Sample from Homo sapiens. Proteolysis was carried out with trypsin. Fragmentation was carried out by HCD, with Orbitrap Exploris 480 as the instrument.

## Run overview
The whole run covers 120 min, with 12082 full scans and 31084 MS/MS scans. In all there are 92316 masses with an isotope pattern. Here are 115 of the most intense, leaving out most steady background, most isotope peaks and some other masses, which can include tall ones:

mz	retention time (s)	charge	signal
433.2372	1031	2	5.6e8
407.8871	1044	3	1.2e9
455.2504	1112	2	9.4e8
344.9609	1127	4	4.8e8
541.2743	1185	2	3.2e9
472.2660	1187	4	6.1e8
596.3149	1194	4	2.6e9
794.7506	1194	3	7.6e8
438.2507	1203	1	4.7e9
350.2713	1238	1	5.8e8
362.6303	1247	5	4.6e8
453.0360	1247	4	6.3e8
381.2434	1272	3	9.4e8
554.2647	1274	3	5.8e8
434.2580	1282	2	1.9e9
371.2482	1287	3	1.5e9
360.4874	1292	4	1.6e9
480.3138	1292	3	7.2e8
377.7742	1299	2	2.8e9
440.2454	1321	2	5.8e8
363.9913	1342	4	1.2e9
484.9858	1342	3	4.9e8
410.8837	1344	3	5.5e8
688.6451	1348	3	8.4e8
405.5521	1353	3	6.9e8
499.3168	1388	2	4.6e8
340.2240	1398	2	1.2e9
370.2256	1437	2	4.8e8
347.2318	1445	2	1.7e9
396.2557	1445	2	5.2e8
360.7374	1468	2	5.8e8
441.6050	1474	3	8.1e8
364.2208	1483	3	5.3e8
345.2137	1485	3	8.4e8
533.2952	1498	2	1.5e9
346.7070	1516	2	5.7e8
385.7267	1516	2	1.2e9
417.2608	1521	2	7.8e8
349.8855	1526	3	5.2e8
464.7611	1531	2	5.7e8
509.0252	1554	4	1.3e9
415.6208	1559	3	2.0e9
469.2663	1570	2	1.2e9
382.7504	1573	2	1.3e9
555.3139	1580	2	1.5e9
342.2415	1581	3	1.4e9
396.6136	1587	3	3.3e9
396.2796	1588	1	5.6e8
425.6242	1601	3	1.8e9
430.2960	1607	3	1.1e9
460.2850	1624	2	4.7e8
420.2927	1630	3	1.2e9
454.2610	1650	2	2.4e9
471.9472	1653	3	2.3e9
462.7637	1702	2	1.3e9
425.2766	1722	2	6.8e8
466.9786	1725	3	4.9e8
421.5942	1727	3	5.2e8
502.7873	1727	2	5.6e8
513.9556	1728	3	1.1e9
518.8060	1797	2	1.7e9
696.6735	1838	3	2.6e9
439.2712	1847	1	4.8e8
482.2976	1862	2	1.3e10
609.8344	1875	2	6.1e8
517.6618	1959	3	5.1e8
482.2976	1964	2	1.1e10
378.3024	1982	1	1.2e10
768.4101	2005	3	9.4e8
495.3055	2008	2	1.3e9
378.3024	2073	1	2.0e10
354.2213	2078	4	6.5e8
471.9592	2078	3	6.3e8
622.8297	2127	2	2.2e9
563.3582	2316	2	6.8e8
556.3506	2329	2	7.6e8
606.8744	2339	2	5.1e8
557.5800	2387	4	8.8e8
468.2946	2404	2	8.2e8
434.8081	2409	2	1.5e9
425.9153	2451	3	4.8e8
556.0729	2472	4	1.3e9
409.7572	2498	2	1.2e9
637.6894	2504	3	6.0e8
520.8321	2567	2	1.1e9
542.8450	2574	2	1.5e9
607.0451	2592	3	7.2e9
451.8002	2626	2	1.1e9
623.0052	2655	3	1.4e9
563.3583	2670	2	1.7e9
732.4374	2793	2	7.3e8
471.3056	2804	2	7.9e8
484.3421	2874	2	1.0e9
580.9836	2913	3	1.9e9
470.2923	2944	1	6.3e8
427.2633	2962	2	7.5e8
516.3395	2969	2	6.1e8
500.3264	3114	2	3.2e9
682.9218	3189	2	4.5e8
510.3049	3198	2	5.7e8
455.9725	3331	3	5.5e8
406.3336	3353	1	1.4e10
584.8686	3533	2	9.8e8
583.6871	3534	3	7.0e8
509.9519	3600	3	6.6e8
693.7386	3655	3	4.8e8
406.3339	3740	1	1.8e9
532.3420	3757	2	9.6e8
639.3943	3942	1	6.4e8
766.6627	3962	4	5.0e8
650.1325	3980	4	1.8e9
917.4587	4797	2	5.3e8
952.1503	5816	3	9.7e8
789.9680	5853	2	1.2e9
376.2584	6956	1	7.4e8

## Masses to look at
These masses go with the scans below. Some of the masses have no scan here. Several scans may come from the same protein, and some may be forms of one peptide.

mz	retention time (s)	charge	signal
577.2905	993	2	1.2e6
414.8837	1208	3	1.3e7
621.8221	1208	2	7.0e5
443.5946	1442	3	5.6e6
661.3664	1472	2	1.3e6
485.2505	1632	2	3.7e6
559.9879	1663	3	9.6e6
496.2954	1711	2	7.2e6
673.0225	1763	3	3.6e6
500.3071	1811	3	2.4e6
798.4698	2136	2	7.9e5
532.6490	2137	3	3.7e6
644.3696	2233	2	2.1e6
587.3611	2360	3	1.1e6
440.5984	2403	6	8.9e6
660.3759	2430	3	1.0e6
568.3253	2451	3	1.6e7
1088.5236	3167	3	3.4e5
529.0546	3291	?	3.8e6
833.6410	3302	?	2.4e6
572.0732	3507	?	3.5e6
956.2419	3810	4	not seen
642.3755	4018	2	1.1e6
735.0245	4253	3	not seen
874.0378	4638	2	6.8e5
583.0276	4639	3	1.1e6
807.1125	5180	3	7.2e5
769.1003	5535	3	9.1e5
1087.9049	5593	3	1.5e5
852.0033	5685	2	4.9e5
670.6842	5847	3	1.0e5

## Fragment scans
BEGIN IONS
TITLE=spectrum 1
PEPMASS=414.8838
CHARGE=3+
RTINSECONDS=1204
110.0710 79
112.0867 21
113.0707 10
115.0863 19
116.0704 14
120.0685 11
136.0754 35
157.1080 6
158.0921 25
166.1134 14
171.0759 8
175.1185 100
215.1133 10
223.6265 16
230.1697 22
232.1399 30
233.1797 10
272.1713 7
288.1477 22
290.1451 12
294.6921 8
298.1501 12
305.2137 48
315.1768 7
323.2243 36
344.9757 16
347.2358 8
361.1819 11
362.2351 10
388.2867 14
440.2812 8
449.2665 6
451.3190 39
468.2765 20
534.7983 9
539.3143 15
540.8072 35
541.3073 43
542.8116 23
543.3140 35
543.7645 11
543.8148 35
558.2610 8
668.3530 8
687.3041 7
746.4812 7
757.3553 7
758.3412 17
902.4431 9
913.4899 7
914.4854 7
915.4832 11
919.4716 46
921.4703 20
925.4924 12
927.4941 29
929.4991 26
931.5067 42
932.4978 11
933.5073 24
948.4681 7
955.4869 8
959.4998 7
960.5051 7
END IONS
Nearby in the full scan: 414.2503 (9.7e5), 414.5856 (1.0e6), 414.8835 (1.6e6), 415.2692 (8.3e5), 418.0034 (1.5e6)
Fragment assignments: 175.1185 (y1) | 305.2137 (whole tag) | 136.0754 (Y immonium) | 158.0921 (y1-NH3) | 288.1477 (y4²⁺) | 112.0867 (R-NH3 immonium) | 468.2765 (b1) | 758.3412 (y6-NH3) | 223.6265 (y3²⁺) | 539.3143 (b2) | 290.1451 (y2) | 215.1133 (y3-NH3²⁺) | 558.2610 (y4-NH3) | 440.2812 (a1) | 668.3530 (b3) | 757.3553 (y6-H2O) | 687.3041 (y5-NH3) | 157.1080 (y1-H2O)
Match: (tmtpro)-YAEERDR
How sure: good
Protein: Myosin-10 (MYH10, P35580) (or a close relative)

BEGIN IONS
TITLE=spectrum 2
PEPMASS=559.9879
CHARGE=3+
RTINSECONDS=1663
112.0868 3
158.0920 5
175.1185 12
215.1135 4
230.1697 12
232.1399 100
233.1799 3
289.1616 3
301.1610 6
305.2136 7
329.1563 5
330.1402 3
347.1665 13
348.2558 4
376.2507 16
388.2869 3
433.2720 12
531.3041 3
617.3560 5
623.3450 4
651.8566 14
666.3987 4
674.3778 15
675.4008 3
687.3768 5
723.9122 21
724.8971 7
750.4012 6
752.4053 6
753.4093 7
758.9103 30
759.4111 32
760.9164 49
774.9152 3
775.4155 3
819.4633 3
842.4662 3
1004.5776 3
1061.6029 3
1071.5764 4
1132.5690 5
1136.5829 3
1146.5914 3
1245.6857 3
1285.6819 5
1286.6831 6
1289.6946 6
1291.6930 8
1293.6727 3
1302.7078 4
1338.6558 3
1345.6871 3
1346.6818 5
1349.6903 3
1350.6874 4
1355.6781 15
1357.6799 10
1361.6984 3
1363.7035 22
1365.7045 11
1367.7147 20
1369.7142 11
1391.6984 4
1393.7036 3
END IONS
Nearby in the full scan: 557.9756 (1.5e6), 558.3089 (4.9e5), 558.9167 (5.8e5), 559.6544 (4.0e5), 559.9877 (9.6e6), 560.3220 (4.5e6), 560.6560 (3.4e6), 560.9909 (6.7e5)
Fragment assignments: 232.1399 (y2) | 723.9122 (b10²⁺) | 376.2507 (b1) | 674.3778 (b5) | 651.8566 (y11²⁺) | 347.1665 (y3) | 433.2720 (b2) | 175.1185 (y1) | 305.2136 (whole tag) | 1286.6831 (y11-NH3+i) | 1285.6819 (y11-NH3) | 617.3560 (b4) | 158.0920 (y1-NH3) | 329.1563 (y3-H2O) | 348.2558 (a1) | 215.1135 (y2-NH3) | 1302.7078 (y11) | 666.3987 (b9²⁺) | 623.3450 (y10²⁺) | 1004.5776 (y7) | 1245.6857 (y10) | 819.4633 (y5-NH3) | 1061.6029 (y8) | 842.4662 (b7) | 330.1402 (y3-NH3) | 112.0868 (R-NH3 immonium) | 531.3041 (y8²⁺)
Match: (tmtpro)-AGPSGPAGK(tmtpro)DGR
How sure: firm
Protein: Collagen alpha-2(I) chain (COL1A2, P08123)

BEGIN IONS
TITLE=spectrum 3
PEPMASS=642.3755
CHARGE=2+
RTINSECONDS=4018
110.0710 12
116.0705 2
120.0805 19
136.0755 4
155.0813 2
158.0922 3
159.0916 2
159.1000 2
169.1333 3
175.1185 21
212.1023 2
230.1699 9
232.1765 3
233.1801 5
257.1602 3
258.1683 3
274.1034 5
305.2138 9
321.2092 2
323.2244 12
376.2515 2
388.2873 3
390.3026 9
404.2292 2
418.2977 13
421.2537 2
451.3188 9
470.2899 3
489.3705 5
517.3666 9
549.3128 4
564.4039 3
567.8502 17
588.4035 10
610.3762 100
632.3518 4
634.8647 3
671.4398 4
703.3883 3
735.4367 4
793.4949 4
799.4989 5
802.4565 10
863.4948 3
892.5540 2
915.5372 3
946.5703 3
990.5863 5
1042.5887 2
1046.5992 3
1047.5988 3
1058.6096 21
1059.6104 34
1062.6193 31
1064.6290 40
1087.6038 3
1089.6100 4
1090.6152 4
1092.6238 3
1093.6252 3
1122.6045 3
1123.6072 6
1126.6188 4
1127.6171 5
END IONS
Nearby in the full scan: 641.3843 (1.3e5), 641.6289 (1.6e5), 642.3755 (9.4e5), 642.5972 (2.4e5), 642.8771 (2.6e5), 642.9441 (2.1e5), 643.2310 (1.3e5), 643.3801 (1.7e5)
Fragment assignments: 610.3762 (precursor-CH4SO²⁺) | 175.1185 (y1) | 120.0805 (F immonium) | 418.2977 (b1) | 588.4035 (b3) | 802.4565 (y7-CH4SO) | 305.2138 (whole tag) | 517.3666 (b2) | 390.3026 (a1) | 489.3705 (a2) | 799.4989 (b5-CH4SO) | 671.4398 (b4-CH4SO) | 735.4367 (b4) | 632.3518 (y5-CH4SO) | 549.3128 (y4) | 158.0922 (y1-NH3) | 703.3883 (y6-CH4SO) | 257.1602 (y2-NH3) | 946.5703 (b6-CH4SO) | 863.4948 (b5) | 404.2292 (y3-NH3) | 421.2537 (y3)
Match: (tmtpro)-IVAM(ox)QFVR
How sure: firm
Protein: Dihydropyrimidine dehydrogenase [NADP(+)] (DPYD, Q12882)

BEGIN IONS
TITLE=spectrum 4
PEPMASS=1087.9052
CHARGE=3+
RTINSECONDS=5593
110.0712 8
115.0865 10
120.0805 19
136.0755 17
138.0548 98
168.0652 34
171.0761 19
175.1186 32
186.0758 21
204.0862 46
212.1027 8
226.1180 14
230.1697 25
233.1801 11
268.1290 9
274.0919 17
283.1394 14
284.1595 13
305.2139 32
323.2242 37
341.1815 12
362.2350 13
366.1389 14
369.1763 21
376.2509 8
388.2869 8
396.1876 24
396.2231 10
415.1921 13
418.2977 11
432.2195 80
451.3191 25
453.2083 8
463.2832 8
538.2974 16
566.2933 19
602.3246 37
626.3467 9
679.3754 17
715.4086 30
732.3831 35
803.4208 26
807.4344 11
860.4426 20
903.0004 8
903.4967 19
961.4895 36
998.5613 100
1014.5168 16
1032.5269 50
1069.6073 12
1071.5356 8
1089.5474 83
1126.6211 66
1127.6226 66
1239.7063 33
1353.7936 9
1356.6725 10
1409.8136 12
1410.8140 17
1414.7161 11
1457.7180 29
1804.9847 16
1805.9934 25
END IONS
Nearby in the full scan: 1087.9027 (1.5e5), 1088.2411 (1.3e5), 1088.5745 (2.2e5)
Fragment assignments: 998.5613 (y10) | 1089.5474 (b10) | 432.2195 (y4) | 1127.6226 (y12+i) | 1126.6211 (y12) | 1032.5269 (b9) | 602.3246 (y6) | 961.4895 (b8) | 732.3831 (b5) | 1239.7063 (y13) | 305.2139 (whole tag) | 175.1186 (y1) | 715.4086 (y7) | 1457.7180 (b14) | 803.4208 (b6) | 1805.9934 (y19+i) | 396.1876 (internal P(ox)GPQ) | 369.1763 (internal PP(ox)GT) | 860.4426 (b7) | 566.2933 (internal P(ox)GPQGL) | 171.0761 (internal P(ox)G) | 1410.8140 (y15+i) | 1804.9847 (y19) | 1014.5168 (b9-H2O) | 283.1394 (internal GPQ) | 226.1180 (internal PQ) | 415.1921 (y4-NH3) | 362.2350 (b1) | 284.1595 (internal P(ox)GI) | 1069.6073 (y11) | 341.1815 (internal GLP(ox)G) | 1409.8136 (y15) | 396.2231 (internal PQGL) | 1356.6725 (b13) | 268.1290 (internal GPP(ox)) | 453.2083 (internal P(ox)GPQG) | 1071.5356 (b10-H2O) | 903.0004 (y19²⁺)
Match: (tmtpro)-GPSGEAGTAGPP(ox)GTP(ox)GPQGLLGAP(ox)GILGLP(ox)GSR
How sure: fair
Protein: Collagen alpha-2(I) chain (COL1A2, P08123), if the peptide is right

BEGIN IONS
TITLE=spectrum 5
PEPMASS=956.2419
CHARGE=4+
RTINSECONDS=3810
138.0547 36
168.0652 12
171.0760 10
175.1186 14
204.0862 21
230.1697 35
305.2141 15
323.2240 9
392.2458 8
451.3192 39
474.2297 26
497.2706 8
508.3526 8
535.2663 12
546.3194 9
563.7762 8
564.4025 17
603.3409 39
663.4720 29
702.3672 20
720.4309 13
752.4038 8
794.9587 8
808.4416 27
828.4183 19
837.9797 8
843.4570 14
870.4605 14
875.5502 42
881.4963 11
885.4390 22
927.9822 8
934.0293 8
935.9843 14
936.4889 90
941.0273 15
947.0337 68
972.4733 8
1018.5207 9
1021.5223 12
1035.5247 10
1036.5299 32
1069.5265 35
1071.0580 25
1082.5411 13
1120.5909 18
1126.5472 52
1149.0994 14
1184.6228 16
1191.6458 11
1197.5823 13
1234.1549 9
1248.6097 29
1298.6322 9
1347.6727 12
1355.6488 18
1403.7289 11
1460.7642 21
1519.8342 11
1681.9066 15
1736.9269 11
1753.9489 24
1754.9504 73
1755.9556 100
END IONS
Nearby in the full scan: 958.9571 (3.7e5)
Fragment assignments: 936.4889 (b14²⁺) | 1126.5472 (y12) | 603.3409 (b4) | 1069.5265 (y11) | 474.2297 (y4) | 1071.0580 (b17²⁺) | 885.4390 (y9) | 828.4183 (y8) | 1355.6488 (y15) | 1120.5909 (b18²⁺) | 1184.6228 (b20²⁺) | 305.2141 (whole tag) | 1149.0994 (b19²⁺) | 175.1186 (y1) | 843.4570 (b12²⁺) | 870.4605 (b7) | 1197.5823 (y13) | 1082.5411 (b9) | 1021.5223 (b16²⁺) | 535.2663 (y11²⁺) | 1234.1549 (b21²⁺) | 546.3194 (b3) | 1298.6322 (y14) | 563.7762 (y12²⁺) | 972.4733 (y10) | 497.2706 (internal P(ox)GVVGA) | 927.9822 (b14-NH3²⁺)
Match: (tmtpro)-GPSGPP(ox)GPDGNK(tmtpro)GEP(ox)GVVGAVGTAGPSGPSGLP(ox)GER
How sure: fair
Protein: Collagen alpha-2(I) chain (COL1A2, P08123), if the peptide is right

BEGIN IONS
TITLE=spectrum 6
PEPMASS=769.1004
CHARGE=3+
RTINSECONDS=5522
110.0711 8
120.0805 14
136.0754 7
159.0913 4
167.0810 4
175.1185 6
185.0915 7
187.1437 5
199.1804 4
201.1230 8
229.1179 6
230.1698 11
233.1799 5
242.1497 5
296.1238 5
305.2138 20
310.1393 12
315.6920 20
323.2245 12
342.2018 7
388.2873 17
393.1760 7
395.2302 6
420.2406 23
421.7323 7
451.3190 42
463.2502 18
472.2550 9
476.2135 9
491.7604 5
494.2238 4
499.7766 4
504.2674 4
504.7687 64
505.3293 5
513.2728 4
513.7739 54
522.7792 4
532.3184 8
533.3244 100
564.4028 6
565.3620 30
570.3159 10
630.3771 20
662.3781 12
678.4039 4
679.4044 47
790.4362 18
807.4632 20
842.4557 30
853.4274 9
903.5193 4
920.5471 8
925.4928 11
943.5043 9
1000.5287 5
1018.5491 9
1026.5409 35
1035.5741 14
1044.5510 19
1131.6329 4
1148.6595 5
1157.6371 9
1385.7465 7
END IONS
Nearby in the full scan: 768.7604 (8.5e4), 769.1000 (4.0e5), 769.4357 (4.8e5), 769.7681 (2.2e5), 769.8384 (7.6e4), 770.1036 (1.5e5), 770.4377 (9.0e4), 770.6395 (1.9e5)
Fragment assignments: 533.3244 (b2) | 679.4044 (y3) | 451.3190 (y1) | 1026.5409 (b7-H2O) | 565.3620 (y2) | 842.4557 (b5) | 420.2406 (b1) | 807.4632 (y4) | 305.2138 (whole tag) | 630.3771 (b3) | 1044.5510 (b7) | 790.4362 (y4-NH3) | 1035.5741 (y6) | 310.1393 (internal PPD) | 662.3781 (y3-NH3) | 925.4928 (b6-H2O) | 943.5043 (b6) | 1157.6371 (b8) | 1018.5491 (y6-NH3) | 201.1230 (internal LD-CO) | 920.5471 (y5) | 1385.7465 (b10) | 342.2018 (internal LLD) | 229.1179 (internal LD) | 505.3293 (a2) | 1148.6595 (y7) | 242.1497 (internal LQ) | 903.5193 (y5-NH3) | 1131.6329 (y7-NH3)
Match: (tmtpro)-DLPPDTTLLDLQNNK(tmtpro)
How sure: firm
Protein: Decorin (DCN, P07585)

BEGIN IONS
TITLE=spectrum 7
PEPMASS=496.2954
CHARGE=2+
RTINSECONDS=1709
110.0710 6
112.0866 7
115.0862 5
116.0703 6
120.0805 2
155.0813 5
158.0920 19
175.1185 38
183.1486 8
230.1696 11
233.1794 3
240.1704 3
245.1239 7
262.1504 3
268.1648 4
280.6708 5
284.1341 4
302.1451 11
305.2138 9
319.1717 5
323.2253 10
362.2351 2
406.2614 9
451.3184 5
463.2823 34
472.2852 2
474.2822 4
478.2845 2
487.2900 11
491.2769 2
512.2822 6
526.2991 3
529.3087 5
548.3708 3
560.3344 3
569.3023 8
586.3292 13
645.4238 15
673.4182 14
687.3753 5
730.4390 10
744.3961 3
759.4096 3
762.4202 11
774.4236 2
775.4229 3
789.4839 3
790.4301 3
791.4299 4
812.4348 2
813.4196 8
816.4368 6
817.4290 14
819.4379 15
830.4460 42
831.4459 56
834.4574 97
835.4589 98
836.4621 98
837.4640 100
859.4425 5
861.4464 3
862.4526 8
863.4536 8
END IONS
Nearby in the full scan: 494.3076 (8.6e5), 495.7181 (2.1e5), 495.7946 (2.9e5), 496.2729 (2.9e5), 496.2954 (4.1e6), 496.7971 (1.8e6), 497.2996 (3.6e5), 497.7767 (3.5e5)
Fragment assignments: 175.1185 (y1) | 463.2823 (b2) | 158.0920 (y1-NH3) | 645.4238 (a4) | 673.4182 (b4) | 586.3292 (y6) | 302.1451 (y3-NH3) | 487.2900 (precursor-H2O²⁺) | 730.4390 (b5) | 305.2138 (whole tag) | 406.2614 (b1) | 569.3023 (y6-NH3) | 112.0866 (R-NH3 immonium) | 245.1239 (y2-NH3) | 512.2822 (y5-NH3) | 529.3087 (y5) | 319.1717 (y3) | 268.1648 (internal GPI) | 262.1504 (y2) | 560.3344 (b3)
Match: (tmtpro)-TGPIGSR
How sure: firm
Protein: Collagen alpha-2(I) chain (COL1A2, P08123) (or a close relative)

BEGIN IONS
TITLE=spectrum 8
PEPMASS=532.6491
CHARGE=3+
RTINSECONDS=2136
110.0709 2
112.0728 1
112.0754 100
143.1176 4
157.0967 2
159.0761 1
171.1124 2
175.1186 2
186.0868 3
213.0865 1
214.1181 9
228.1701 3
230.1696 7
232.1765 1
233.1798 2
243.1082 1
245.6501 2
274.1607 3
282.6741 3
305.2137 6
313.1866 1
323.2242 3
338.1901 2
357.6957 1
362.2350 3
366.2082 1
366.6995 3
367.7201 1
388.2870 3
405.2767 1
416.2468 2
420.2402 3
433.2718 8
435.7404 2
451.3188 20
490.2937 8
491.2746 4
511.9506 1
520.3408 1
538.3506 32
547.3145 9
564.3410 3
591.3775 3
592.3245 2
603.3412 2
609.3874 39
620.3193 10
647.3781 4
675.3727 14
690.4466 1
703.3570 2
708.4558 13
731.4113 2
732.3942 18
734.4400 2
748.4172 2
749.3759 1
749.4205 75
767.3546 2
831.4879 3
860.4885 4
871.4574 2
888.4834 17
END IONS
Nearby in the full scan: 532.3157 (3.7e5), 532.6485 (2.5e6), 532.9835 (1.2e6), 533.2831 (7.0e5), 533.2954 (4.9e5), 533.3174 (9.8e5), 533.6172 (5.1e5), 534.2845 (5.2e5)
Fragment assignments: 538.3506 (y2) | 451.3188 (y1) | 888.4834 (b6) | 708.4558 (y4) | 305.2137 (whole tag) | 860.4885 (a6) | 420.2402 (b1) | 435.7404 (b6-H2O²⁺) | 871.4574 (b6-NH3) | 690.4466 (y4-H2O) | 520.3408 (y2-H2O)
Match: (tmtpro)-DSPAGRGLSK(tmtpro)
How sure: good
Protein: Innate immunity activator protein (INAVA, Q3KP66)

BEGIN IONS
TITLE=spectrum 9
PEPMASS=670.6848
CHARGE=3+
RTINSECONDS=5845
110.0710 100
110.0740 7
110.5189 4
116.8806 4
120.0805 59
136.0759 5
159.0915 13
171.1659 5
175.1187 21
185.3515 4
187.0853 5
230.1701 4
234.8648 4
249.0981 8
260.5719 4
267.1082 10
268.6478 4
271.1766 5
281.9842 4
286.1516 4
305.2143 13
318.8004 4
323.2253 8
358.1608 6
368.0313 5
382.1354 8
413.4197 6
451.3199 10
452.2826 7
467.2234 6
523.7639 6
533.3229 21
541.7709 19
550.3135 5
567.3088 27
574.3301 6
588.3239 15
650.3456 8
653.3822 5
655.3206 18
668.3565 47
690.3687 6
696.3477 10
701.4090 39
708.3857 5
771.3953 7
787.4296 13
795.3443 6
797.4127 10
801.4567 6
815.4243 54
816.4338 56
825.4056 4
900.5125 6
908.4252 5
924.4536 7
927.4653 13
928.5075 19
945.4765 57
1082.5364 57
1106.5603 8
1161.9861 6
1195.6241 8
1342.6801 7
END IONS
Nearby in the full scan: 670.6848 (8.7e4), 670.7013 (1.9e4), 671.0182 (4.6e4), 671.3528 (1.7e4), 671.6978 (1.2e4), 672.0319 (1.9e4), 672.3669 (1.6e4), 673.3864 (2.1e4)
Fragment assignments: 110.0710 (H immonium) | 120.0805 (F immonium) | 945.4765 (y7) | 1082.5364 (y8) | 816.4338 (y6) | 815.4243 (b4) | 668.3565 (b3) | 701.4090 (y5) | 567.3088 (b2) | 175.1187 (y1) | 928.5075 (b5) | 541.7709 (y8²⁺) | 655.3206 (b8²⁺) | 588.3239 (y4) | 787.4296 (a4) | 927.4653 (y7-H2O) | 159.0915 (W immonium) | 305.2143 (whole tag) | 267.1082 (internal HE) | 797.4127 (b4-H2O) | 1195.6241 (y9) | 249.0981 (internal HE-H2O) | 650.3456 (b3-H2O) | 382.1354 (internal HED) | 1342.6801 (y10) | 452.2826 (b1) | 358.1608 (internal EDI) | 900.5125 (a5) | 271.1766 (y2-NH3) | 286.1516 (y4-NH3²⁺)
Match: (tmtpro)-FN(deam)TFIHEDIWNIR
How sure: firm
Protein: Ribonuclease 4 (RNASE4, P34096)

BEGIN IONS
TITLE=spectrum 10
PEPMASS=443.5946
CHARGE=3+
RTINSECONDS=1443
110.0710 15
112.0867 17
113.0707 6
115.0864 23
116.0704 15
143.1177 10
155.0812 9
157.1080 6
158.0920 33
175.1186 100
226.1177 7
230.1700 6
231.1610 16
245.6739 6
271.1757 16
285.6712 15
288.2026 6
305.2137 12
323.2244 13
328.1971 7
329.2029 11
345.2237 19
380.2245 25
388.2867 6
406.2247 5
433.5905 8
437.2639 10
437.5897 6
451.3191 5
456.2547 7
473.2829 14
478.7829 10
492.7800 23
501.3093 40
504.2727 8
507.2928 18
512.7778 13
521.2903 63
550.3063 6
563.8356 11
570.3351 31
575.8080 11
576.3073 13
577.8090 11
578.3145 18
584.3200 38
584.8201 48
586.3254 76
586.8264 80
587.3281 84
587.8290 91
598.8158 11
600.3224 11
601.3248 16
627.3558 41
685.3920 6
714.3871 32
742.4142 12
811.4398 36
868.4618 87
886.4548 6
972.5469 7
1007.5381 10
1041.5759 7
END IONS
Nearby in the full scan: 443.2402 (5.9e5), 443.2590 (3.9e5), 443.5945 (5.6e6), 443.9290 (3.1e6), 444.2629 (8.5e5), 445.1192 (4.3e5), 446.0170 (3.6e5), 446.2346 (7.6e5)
Fragment assignments: 175.1186 (y1) | 868.4618 (y9) | 521.2903 (b8²⁺) | 627.3558 (y6) | 501.3093 (b2-NH3) | 811.4398 (y8) | 158.0920 (y1-NH3) | 714.3871 (y7) | 570.3351 (y5) | 380.2245 (b5²⁺) | 492.7800 (b7²⁺) | 345.2237 (y3) | 112.0867 (R-NH3 immonium) | 231.1610 (b1²⁺) | 271.1757 (y2-NH3) | 285.6712 (y5²⁺) | 473.2829 (y4) | 512.7778 (b8-NH3²⁺) | 305.2137 (whole tag) | 742.4142 (b5-NH3) | 155.0812 (internal GP) | 1041.5759 (b8) | 456.2547 (y4-NH3) | 226.1177 (internal PQ) | 328.1971 (y3-NH3) | 685.3920 (b4-NH3) | 437.5897 (precursor-H2O³⁺) | 288.2026 (y2) | 157.1080 (y1-H2O) | 406.2247 (y8²⁺)
Match: (tmtpro)-RGPSGPQGIR
How sure: firm
Protein: Collagen alpha-2(I) chain (COL1A2, P08123)

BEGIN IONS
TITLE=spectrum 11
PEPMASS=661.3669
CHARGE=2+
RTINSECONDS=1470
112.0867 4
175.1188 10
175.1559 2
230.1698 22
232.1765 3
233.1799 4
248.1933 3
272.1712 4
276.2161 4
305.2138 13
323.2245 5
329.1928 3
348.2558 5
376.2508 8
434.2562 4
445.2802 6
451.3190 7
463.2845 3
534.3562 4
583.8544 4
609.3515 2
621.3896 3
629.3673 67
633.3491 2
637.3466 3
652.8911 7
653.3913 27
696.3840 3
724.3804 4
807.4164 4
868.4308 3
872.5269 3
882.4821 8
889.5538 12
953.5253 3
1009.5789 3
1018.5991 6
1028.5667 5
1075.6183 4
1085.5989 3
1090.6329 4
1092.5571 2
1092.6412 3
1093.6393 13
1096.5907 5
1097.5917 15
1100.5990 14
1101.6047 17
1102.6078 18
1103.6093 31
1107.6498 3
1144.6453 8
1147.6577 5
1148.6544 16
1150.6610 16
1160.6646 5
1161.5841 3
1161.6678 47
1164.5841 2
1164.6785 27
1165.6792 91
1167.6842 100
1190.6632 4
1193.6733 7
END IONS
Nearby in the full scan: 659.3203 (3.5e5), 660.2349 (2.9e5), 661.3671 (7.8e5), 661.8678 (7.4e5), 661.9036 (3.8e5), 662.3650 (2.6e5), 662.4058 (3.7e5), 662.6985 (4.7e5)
Fragment assignments: 629.3673 (precursor-CH4SO²⁺) | 305.2138 (whole tag) | 882.4821 (y6-CH4SO) | 376.2508 (b1) | 451.3190 (y1) | 348.2558 (a1) | 724.3804 (b5) | 807.4164 (b6-CH4SO) | 534.3562 (y2-CH4SO) | 637.3466 (b4) | 621.3896 (y3-CH4SO) | 463.2845 (b2) | 696.3840 (a5) | 609.3515 (a4)
Match: (tmtpro)-ASSSSM(ox)K(tmtpro)
How sure: good
Protein: Sorting nexin-9 (SNX9, Q9Y5X1)

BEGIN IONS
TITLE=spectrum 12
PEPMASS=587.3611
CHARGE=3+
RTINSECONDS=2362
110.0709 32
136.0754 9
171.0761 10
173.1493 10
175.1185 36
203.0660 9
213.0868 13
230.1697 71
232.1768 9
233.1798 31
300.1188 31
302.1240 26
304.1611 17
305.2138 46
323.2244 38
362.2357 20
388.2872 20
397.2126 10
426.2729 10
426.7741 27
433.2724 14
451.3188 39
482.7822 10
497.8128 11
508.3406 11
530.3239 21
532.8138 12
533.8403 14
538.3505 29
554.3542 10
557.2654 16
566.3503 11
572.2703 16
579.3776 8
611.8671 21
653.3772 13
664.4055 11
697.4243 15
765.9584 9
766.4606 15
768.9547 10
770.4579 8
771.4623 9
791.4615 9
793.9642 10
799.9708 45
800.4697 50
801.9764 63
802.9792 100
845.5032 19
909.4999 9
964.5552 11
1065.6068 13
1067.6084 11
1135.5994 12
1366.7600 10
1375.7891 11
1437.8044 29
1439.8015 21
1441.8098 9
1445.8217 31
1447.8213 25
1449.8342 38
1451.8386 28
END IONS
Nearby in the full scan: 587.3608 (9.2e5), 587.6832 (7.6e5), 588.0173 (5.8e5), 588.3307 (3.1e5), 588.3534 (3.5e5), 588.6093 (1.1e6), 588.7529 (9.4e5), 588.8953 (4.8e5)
Fragment assignments: 305.2138 (whole tag) | 451.3188 (y1) | 538.3505 (y2) | 611.8671 (b5²⁺) | 766.4606 (y4) | 433.2724 (b1) | 653.3772 (y3) | 664.4055 (y6²⁺) | 497.8128 (b3²⁺) | 554.3542 (b4²⁺)
Match: (tmtpro)-QK(tmtpro)ELDSK(tmtpro)
How sure: good
Protein: Signal transducer and activator of transcription 1-alpha/beta (STAT1, P42224)

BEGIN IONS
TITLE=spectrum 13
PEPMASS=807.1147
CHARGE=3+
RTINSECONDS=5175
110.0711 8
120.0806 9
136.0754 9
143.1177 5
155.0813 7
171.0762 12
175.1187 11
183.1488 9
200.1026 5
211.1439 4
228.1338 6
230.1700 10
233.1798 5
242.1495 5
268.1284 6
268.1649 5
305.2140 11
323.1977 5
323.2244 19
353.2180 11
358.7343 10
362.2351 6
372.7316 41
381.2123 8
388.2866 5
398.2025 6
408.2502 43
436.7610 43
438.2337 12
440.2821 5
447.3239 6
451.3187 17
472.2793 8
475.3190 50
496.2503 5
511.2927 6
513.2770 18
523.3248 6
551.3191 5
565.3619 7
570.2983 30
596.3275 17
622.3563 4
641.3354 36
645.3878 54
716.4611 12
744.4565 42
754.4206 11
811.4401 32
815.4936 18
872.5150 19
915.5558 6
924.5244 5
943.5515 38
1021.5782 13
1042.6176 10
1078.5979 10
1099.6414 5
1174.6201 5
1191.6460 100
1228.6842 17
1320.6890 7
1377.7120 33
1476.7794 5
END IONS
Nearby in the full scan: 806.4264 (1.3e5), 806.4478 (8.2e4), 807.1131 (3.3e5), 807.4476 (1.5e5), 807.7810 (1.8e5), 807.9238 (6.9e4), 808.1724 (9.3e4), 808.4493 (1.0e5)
Fragment assignments: 1191.6460 (y13) | 645.3878 (b4) | 475.3190 (b2) | 744.4565 (b5) | 943.5515 (b8) | 641.3354 (y7) | 1377.7120 (y15) | 811.4401 (y9) | 570.2983 (y6) | 872.5150 (b7) | 815.4936 (b6) | 513.2770 (y5) | 1228.6842 (b11) | 596.3275 (y13²⁺) | 1021.5782 (y11) | 171.0762 (internal P(ox)G) | 438.2337 (internal P(ox)GPLG) | 716.4611 (a5) | 754.4206 (y8) | 305.2140 (whole tag) | 175.1187 (y1) | 1078.5979 (y12) | 1042.6176 (b9) | 183.1488 (internal PL-CO) | 381.2123 (internal P(ox)GPL) | 1320.6890 (y14) | 155.0813 (internal GP) | 268.1284 (internal P(ox)GP) | 362.2351 (b1) | 447.3239 (a2) | 915.5558 (a8) | 511.2927 (y11²⁺) | 398.2025 (internal P(ox)GVAG) | 228.1338 (internal GVA) | 1174.6201 (y13-NH3) | 1476.7794 (y16) | 551.3191 (internal P(ox)GPLGI) | 200.1026 (y4-NH3²⁺) | 268.1649 (internal GPL) | 1099.6414 (b10) | 242.1495 (internal GIA) | 496.2503 (y5-NH3) | 924.5244 (y10) | 211.1439 (internal PL)
Match: (tmtpro)-GLP(ox)GVAGAVGEP(ox)GPLGIAGPP(ox)GAR
How sure: fair
Protein: Collagen alpha-2(I) chain (COL1A2, P08123), if the peptide is right

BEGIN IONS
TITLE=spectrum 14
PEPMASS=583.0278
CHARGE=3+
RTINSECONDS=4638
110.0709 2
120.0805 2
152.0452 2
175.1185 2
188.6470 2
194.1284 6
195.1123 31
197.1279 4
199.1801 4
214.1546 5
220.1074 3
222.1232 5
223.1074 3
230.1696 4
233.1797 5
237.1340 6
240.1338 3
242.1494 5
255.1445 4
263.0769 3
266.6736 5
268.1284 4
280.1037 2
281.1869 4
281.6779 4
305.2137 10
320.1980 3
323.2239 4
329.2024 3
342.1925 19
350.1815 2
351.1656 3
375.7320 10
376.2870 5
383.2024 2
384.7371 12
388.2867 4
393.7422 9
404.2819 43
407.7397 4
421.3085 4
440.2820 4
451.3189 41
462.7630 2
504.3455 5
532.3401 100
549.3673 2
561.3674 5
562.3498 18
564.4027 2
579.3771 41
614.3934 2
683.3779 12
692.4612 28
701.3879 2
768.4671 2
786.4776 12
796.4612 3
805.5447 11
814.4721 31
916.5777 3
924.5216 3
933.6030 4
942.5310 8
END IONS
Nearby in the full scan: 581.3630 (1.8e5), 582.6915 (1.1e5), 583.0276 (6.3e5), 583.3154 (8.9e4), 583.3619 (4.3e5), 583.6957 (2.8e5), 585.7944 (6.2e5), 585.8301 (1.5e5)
Fragment assignments: 451.3189 (y1) | 814.4721 (b5) | 692.4612 (y3) | 786.4776 (a5) | 805.5447 (y4) | 305.2137 (whole tag) | 942.5310 (b6) | 933.6030 (y5) | 916.5777 (y5-NH3) | 924.5216 (b6-H2O) | 796.4612 (b5-H2O) | 564.4027 (y2)
Match: (tmtpro)-LPQNGQLQLK(tmtpro)
How sure: firm
Protein: FRAS1-related extracellular matrix protein 1 (FREM1, Q5H8C1)

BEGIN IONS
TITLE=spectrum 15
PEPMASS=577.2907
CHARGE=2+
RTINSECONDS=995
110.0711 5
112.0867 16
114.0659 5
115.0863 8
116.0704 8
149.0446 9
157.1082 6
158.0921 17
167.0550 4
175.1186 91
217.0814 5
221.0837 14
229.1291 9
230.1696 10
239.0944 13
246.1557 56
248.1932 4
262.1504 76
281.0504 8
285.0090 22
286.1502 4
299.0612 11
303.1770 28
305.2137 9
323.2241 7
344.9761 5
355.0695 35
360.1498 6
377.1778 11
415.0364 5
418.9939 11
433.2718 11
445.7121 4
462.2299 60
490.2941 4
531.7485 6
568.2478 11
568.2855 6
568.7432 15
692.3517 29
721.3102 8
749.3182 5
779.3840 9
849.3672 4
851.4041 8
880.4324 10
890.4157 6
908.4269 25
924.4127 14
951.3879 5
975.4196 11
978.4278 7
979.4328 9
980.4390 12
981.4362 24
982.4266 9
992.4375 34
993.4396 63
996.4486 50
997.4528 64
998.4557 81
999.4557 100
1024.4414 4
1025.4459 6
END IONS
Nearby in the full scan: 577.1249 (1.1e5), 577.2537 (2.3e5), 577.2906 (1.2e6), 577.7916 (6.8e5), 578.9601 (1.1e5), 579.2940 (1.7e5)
Fragment assignments: 175.1186 (y1) | 462.2299 (y4) | 246.1557 (y2) | 692.3517 (b4) | 908.4269 (b6) | 158.0921 (y1-NH3) | 112.0867 (R-NH3 immonium) | 433.2718 (b1) | 880.4324 (a6) | 229.1291 (y2-NH3) | 779.3840 (b5) | 305.2137 (whole tag) | 721.3102 (y7) | 568.2855 (precursor-H2O²⁺) | 157.1082 (y1-H2O) | 890.4157 (b6-H2O) | 490.2941 (b2)
Match: (tmtpro)-QGSDSEAR
How sure: firm
Protein: Isoform 2 of NADH dehydrogenase [ubiquinone] flavoprotein 3, mitochondrial (NDUFV3, P56181-2)

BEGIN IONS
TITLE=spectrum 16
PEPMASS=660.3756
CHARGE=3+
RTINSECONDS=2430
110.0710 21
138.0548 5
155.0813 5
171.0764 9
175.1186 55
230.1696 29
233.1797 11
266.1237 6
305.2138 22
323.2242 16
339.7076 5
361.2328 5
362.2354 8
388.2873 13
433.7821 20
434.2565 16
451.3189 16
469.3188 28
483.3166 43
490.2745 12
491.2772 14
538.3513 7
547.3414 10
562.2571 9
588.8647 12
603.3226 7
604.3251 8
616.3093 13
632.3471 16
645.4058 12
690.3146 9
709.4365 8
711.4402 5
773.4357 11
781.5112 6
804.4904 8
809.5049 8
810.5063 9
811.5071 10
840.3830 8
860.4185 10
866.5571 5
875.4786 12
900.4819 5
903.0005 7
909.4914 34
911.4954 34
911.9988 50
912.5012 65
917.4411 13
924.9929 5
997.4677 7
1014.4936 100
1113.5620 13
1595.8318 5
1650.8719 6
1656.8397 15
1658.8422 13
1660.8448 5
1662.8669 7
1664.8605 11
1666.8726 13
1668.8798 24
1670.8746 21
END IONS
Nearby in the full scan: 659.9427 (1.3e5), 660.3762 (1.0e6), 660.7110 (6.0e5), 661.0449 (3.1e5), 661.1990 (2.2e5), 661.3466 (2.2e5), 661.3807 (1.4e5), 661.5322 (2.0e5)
Fragment assignments: 1014.4936 (y10) | 175.1186 (y1) | 483.3166 (b3²⁺) | 305.2138 (whole tag) | 433.7821 (b2²⁺) | 434.2565 (b1) | 917.4411 (y9) | 1113.5620 (y11) | 645.4058 (b7²⁺) | 588.8647 (b6²⁺) | 773.4357 (y12²⁺) | 860.4185 (y8) | 562.2571 (y5) | 690.3146 (y6) | 709.4365 (b8²⁺) | 903.0005 (b12²⁺) | 997.4677 (y10-NH3) | 866.5571 (b2)
Match: (tmtpro)-EK(tmtpro)VPGGLQGSQDR
How sure: firm
Protein: YLP motif-containing protein 1 (YLPM1, P49750)

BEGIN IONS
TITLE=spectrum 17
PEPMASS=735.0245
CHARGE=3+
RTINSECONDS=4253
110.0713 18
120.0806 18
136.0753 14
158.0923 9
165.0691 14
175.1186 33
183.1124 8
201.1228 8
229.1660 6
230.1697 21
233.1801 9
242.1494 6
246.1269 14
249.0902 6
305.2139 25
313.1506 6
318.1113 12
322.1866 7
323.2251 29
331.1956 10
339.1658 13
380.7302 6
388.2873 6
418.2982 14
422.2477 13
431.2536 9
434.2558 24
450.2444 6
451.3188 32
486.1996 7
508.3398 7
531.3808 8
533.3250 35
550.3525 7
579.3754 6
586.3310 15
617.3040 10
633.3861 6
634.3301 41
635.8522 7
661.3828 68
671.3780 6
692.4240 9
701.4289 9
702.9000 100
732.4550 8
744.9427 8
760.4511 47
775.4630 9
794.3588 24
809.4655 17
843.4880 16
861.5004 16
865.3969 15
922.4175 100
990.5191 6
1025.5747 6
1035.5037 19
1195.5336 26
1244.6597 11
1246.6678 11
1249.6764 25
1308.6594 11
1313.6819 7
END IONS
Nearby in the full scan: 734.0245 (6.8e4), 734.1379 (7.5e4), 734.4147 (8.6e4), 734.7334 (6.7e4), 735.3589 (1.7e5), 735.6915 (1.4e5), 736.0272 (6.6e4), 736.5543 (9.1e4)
Fragment assignments: 922.4175 (y8) | 661.3828 (b3) | 760.4511 (b4) | 634.3301 (y5) | 533.3250 (b2) | 175.1186 (y1) | 1195.5336 (y10) | 305.2139 (whole tag) | 434.2558 (b1) | 794.3588 (y6) | 1035.5037 (y9) | 120.0806 (F immonium) | 843.4880 (b5-H2O) | 861.5004 (b5) | 865.3969 (y7) | 617.3040 (y5-NH3) | 158.0923 (y1-NH3) | 732.4550 (a4) | 201.1228 (internal VT) | 183.1124 (internal VT-H2O) | 322.1866 (y2) | 990.5191 (b6-H2O) | 633.3861 (a3) | 249.0902 (internal TM(ox)) | 313.1506 (internal PSQ) | 242.1494 (internal IGA) | 450.2444 (y3)
Match: (tmtpro)-EVQVTM(ox)C(cam)IGAC(cam)PSQFR
How sure: firm
Protein: Growth/differentiation factor 15 (GDF15, Q99988)

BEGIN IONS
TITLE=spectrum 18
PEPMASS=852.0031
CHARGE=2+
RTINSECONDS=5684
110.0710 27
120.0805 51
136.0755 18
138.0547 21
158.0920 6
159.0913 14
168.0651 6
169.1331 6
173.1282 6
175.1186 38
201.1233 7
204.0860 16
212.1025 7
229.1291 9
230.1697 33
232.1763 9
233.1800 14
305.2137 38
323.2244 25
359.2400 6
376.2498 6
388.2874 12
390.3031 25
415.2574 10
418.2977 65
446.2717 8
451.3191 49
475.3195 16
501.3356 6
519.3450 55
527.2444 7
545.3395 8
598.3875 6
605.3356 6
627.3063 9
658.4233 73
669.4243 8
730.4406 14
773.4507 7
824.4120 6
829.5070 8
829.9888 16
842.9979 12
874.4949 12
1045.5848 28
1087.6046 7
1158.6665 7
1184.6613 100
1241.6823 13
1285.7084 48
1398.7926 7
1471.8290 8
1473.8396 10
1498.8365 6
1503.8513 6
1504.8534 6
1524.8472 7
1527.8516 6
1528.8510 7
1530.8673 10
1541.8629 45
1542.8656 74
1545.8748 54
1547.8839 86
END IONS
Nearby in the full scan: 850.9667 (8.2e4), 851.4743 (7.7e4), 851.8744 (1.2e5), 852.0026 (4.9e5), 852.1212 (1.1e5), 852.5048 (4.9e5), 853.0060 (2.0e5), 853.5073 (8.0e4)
Fragment assignments: 1184.6613 (y11) | 658.4233 (y6) | 418.2977 (b1) | 519.3450 (b2) | 1285.7084 (y12) | 305.2137 (whole tag) | 175.1186 (y1) | 1045.5848 (b7) | 390.3031 (a1) | 730.4406 (b4) | 842.9979 (precursor-H2O²⁺) | 874.4949 (y8) | 229.1291 (y2-NH3) | 545.3395 (y5) | 446.2717 (y4) | 829.5070 (b5) | 1087.6046 (y10) | 201.1233 (internal VT) | 527.2444 (internal PNVTD) | 212.1025 (internal PN) | 773.4507 (y7) | 1158.6665 (b8) | 173.1282 (internal VT-CO) | 158.0920 (y1-NH3) | 359.2400 (y3) | 598.3875 (b3-H2O) | 501.3356 (b2-H2O)
Match: (tmtpro)-LTPNVTDIVSIAR
How sure: firm
Protein: Dihydropyrimidine dehydrogenase [NADP(+)] (DPYD, Q12882)

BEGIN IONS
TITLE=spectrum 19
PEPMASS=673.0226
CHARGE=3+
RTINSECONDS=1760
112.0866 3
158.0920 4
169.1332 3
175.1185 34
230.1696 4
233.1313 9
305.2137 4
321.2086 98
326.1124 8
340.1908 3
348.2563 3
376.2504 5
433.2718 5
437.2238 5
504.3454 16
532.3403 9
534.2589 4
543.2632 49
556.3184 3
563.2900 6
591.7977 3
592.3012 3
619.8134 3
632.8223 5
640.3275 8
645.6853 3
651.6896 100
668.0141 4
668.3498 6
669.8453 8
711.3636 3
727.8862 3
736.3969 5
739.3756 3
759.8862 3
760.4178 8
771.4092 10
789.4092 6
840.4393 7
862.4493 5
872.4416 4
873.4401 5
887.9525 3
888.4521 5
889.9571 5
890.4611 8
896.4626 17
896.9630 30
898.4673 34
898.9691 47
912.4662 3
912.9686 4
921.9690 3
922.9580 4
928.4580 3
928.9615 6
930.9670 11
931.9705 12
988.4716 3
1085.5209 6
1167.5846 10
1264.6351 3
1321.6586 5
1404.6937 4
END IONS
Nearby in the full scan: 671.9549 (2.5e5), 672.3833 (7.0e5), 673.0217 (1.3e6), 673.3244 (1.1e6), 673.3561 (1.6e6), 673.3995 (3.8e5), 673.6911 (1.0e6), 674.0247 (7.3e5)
Fragment assignments: 651.6896 (precursor-CH4SO³⁺) | 175.1185 (y1) | 504.3454 (a3) | 771.4092 (y9) | 1167.5846 (y13-NH3) | 532.3403 (b3) | 669.8453 (y15²⁺) | 736.3969 (b5) | 632.8223 (y14-NH3²⁺) | 433.2718 (b2) | 376.2504 (b1) | 1321.6586 (y15-NH3) | 305.2137 (whole tag) | 912.9686 (b18-H2O²⁺) | 158.0920 (y1-NH3) | 872.4416 (b17²⁺) | 1264.6351 (y14-NH3) | 348.2563 (a1) | 112.0866 (R-NH3 immonium) | 921.9690 (b18²⁺) | 759.8862 (b14²⁺) | 556.3184 (y6)
Match: (tmtpro)-AGVM(ox)GPP(ox)GSRGASGPAGVR
How sure: fair
Protein: Collagen alpha-2(I) chain (COL1A2, P08123), if the peptide is right

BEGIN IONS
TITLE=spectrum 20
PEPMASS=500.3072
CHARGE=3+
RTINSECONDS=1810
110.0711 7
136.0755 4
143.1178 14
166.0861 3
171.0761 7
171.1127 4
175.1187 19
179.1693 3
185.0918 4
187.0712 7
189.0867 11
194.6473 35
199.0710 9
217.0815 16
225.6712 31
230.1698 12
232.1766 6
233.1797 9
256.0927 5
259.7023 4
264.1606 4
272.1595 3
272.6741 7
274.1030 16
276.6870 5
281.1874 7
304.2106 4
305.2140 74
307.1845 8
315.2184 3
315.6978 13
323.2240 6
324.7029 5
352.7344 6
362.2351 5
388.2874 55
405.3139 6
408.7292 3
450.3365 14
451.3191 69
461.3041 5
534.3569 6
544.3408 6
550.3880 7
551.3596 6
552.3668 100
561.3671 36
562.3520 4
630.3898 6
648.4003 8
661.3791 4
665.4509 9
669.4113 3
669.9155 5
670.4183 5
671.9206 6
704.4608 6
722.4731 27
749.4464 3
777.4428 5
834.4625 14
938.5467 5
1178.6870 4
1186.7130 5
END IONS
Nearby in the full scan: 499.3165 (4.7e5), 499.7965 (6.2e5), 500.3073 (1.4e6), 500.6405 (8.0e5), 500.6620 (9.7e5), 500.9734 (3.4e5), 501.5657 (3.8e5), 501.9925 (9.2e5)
Fragment assignments: 552.3668 (y2) | 305.2140 (whole tag) | 451.3191 (y1) | 561.3671 (b2) | 722.4731 (y4) | 217.0815 (internal SE) | 274.1030 (internal SEG) | 143.1178 (internal GL-CO) | 834.4625 (b5) | 315.6978 (b3-H2O²⁺) | 189.0867 (internal SE-CO) | 199.0710 (internal SE-H2O) | 665.4509 (y3) | 648.4003 (b3) | 187.0712 (internal EG) | 272.6741 (b2-NH3²⁺) | 281.1874 (b2²⁺) | 405.3139 (a1) | 544.3408 (b2-NH3) | 352.7344 (y4-H2O²⁺) | 630.3898 (b3-H2O) | 704.4608 (y4-H2O) | 534.3569 (y2-H2O) | 777.4428 (b4) | 324.7029 (b3²⁺) | 276.6870 (y2²⁺) | 256.0927 (internal SEG-H2O) | 938.5467 (y6) | 171.1127 (internal GL) | 272.1595 (internal GLT) | 408.7292 (b5-H2O²⁺) | 749.4464 (a4)
Match: K(tmtpro)QSEGLTK(tmtpro)
How sure: good
Protein: B-cell receptor-associated protein 31 (BCAP31, P51572)

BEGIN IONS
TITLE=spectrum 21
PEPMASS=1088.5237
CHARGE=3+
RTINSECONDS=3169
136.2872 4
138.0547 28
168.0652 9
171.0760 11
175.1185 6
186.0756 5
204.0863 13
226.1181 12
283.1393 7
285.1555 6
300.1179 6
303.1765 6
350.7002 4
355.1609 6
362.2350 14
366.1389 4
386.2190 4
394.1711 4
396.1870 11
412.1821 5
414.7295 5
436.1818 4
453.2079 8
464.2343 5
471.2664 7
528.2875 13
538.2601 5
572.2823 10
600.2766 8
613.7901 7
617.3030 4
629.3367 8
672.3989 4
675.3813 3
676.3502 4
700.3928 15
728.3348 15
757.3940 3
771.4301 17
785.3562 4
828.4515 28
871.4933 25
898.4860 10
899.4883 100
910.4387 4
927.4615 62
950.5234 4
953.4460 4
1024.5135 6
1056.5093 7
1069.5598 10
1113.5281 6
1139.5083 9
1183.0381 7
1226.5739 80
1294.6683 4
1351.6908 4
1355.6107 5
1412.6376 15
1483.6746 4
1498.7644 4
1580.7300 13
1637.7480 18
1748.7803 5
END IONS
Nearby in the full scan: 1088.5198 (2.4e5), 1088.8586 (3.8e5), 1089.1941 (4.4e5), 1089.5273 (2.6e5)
Fragment assignments: 899.4883 (b8) | 1226.5739 (y13) | 927.4615 (y10) | 828.4515 (b7) | 871.4933 (a8) | 1637.7480 (y18) | 771.4301 (b6) | 1412.6376 (y15) | 700.3928 (b5) | 362.2350 (b1) | 1580.7300 (y17) | 528.2875 (y6) | 226.1181 (internal PQ) | 396.1870 (internal P(ox)GPQ) | 171.0760 (internal P(ox)G) | 1069.5598 (b10) | 453.2079 (internal P(ox)GPQG) | 629.3367 (y7) | 600.2766 (internal P(ox)GPQGF) | 283.1393 (internal GPQ) | 1056.5093 (y11) | 613.7901 (y13²⁺) | 1183.0381 (y25²⁺) | 471.2664 (y5) | 300.1179 (internal GEP(ox)) | 1113.5281 (y12) | 355.1609 (internal PAGE) | 303.1765 (y3) | 175.1185 (y1) | 1355.6107 (y14) | 464.2343 (y10²⁺) | 1748.7803 (y19-NH3) | 672.3989 (a5) | 910.4387 (y10-NH3) | 1483.6746 (y16) | 1498.7644 (b14) | 1294.6683 (b12) | 1351.6908 (b13) | 757.3940 (y8)
Match: (tmtpro)-GPP(ox)GAAGAP(ox)GPQGFQGPAGEP(ox)GEP(ox)GQTGPAGAR
How sure: fair
Protein: Collagen alpha-2(I) chain (COL1A2, P08123), if the peptide is right

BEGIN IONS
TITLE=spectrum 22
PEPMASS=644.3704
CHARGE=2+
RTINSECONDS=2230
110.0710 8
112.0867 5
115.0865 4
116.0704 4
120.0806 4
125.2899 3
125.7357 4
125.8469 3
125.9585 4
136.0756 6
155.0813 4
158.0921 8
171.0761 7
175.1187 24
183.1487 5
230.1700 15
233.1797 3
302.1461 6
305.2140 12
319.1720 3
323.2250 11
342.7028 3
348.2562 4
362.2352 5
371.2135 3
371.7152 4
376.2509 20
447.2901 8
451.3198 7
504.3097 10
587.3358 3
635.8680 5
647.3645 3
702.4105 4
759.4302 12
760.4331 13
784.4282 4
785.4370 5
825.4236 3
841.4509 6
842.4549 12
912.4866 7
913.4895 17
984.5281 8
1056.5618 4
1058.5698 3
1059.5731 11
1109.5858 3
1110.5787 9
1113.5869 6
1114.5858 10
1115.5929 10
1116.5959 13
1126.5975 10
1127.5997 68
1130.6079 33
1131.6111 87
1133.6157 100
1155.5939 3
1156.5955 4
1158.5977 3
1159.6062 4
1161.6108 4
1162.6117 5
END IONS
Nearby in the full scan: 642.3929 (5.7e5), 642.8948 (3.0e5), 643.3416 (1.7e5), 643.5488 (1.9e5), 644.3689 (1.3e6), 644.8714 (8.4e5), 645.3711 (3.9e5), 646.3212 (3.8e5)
Compared with scan 7, this peptide measures about 296.15 Da heavier. Shared peaks include scan 7's y1 and y3. Shifted by that mass: that scan's b1 to 702.4105 (b5 here), b2 to 759.4302 (b6 here).
Fragment assignments: 175.1187 (y1) | 376.2509 (b1) | 305.2140 (whole tag) | 759.4302 (b6) | 504.3097 (b3) | 447.2901 (b2) | 158.0921 (y1-NH3) | 912.4866 (y10) | 302.1461 (y3-NH3) | 841.4509 (y9) | 112.0867 (R-NH3 immonium) | 702.4105 (b5) | 348.2562 (a1) | 784.4282 (y8) | 319.1720 (y3)
Match: (tmtpro)-AAGPTGPIGSR
How sure: firm
Protein: Collagen alpha-2(I) chain (COL1A2, P08123)

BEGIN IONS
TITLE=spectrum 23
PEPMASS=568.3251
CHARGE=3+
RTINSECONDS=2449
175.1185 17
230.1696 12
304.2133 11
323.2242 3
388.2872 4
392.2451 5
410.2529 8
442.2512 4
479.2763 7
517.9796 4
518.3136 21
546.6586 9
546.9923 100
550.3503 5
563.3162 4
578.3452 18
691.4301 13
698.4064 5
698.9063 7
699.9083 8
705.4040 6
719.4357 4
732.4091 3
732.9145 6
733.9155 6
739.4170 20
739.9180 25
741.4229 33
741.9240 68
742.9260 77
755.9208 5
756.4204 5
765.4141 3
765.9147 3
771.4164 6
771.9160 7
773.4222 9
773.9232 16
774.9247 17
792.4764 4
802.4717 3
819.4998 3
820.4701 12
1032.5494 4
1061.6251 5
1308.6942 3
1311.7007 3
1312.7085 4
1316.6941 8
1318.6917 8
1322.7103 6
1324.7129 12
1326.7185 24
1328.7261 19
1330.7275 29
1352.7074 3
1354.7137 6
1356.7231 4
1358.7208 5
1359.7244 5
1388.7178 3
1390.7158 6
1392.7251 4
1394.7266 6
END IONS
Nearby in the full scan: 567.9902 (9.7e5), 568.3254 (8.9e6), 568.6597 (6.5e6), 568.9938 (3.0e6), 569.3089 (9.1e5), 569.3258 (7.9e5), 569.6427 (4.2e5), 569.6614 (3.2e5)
Fragment assignments: 546.9923 (precursor-CH4SO³⁺) | 578.3452 (b3) | 175.1185 (y1) | 691.4301 (b4) | 820.4701 (b5) | 304.2133 (y2²⁺) | 410.2529 (y4-CH4SO²⁺) | 479.2763 (b2) | 392.2451 (b1) | 756.4204 (b8-NH3²⁺) | 755.9208 (b8-H2O²⁺) | 1061.6251 (y6-CH4SO) | 550.3503 (a3) | 792.4764 (a5) | 563.3162 (y6²⁺) | 1032.5494 (b7-CH4SO) | 442.2512 (y4²⁺) | 719.4357 (y3-NH3) | 819.4998 (y4-CH4SO)
Match: (tmtpro)-SSVLEM(ox)EK(tmtpro)R
How sure: good
Protein: Protein phosphatase 1 regulatory subunit 12B (PPP1R12B, O60237)

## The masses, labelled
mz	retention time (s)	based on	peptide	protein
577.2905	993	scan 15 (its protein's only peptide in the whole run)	(tmtpro)-QGSDSEAR	NDUFV3 (rests on one peptide)
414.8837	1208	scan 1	(tmtpro)-YAEERDR	MYH10 (or a close relative)
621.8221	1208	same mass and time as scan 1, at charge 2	(tmtpro)-YAEERDR	MYH10 (or a close relative)
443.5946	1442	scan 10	(tmtpro)-RGPSGPQGIR	COL1A2
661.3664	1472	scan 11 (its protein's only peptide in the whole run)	(tmtpro)-ASSSSM(ox)K(tmtpro)	SNX9 (rests on one peptide)
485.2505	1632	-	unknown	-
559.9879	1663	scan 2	(tmtpro)-AGPSGPAGK(tmtpro)DGR	COL1A2
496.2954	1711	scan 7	(tmtpro)-TGPIGSR	COL1A2 (or a close relative)
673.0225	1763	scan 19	(tmtpro)-AGVM(ox)GPP(ox)GSRGASGPAGVR (uncertain)	COL1A2, if the peptide is right
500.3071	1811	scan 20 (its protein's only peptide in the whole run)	K(tmtpro)QSEGLTK(tmtpro)	BCAP31 (rests on one peptide)
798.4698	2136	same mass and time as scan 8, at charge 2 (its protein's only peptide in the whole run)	(tmtpro)-DSPAGRGLSK(tmtpro)	INAVA (rests on one peptide)
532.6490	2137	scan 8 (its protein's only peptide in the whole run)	(tmtpro)-DSPAGRGLSK(tmtpro)	INAVA (rests on one peptide)
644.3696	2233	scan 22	(tmtpro)-AAGPTGPIGSR	COL1A2
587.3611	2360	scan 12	(tmtpro)-QK(tmtpro)ELDSK(tmtpro)	STAT1
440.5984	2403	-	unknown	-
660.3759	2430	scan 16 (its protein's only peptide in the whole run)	(tmtpro)-EK(tmtpro)VPGGLQGSQDR	YLPM1 (rests on one peptide)
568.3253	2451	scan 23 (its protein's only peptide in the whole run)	(tmtpro)-SSVLEM(ox)EK(tmtpro)R	PPP1R12B (rests on one peptide)
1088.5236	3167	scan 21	(tmtpro)-GPP(ox)GAAGAP(ox)GPQGFQGPAGEP(ox)GEP(ox)GQTGPAGAR (uncertain)	COL1A2, if the peptide is right
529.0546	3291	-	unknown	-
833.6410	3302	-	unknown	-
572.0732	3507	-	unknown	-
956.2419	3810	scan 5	(tmtpro)-GPSGPP(ox)GPDGNK(tmtpro)GEP(ox)GVVGAVGTAGPSGPSGLP(ox)GER (uncertain)	COL1A2, if the peptide is right
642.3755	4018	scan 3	(tmtpro)-IVAM(ox)QFVR	DPYD
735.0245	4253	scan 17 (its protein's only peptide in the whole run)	(tmtpro)-EVQVTM(ox)C(cam)IGAC(cam)PSQFR	GDF15 (rests on one peptide)
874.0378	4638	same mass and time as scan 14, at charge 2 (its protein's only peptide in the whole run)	(tmtpro)-LPQNGQLQLK(tmtpro)	FREM1 (rests on one peptide)
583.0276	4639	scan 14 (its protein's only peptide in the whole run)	(tmtpro)-LPQNGQLQLK(tmtpro)	FREM1 (rests on one peptide)
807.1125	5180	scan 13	(tmtpro)-GLP(ox)GVAGAVGEP(ox)GPLGIAGPP(ox)GAR (uncertain)	COL1A2, if the peptide is right
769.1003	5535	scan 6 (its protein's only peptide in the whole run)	(tmtpro)-DLPPDTTLLDLQNNK(tmtpro)	DCN (rests on one peptide)
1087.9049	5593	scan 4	(tmtpro)-GPSGEAGTAGPP(ox)GTP(ox)GPQGLLGAP(ox)GILGLP(ox)GSR (uncertain)	COL1A2, if the peptide is right
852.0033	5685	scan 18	(tmtpro)-LTPNVTDIVSIAR	DPYD
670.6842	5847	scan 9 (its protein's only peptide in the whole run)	(tmtpro)-FN(deam)TFIHEDIWNIR	RNASE4 (rests on one peptide)

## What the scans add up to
- Scans 2, 7, 10 and 22: 4 peptides of Collagen alpha-2(I) chain (COL1A2, P08123). These scans cover residues 599-609, 996-1005 and 1056-1067 of its 1366 residues. 1 of the peptides could also come from a close relative. Scans 4, 5, 13, 19 and 21 may belong here too.
- Scans 3 and 18: 2 peptides of Dihydropyrimidine dehydrogenase [NADP(+)] (DPYD, Q12882). These scans cover residues 403-410 and 710-722 of its 1025 residues.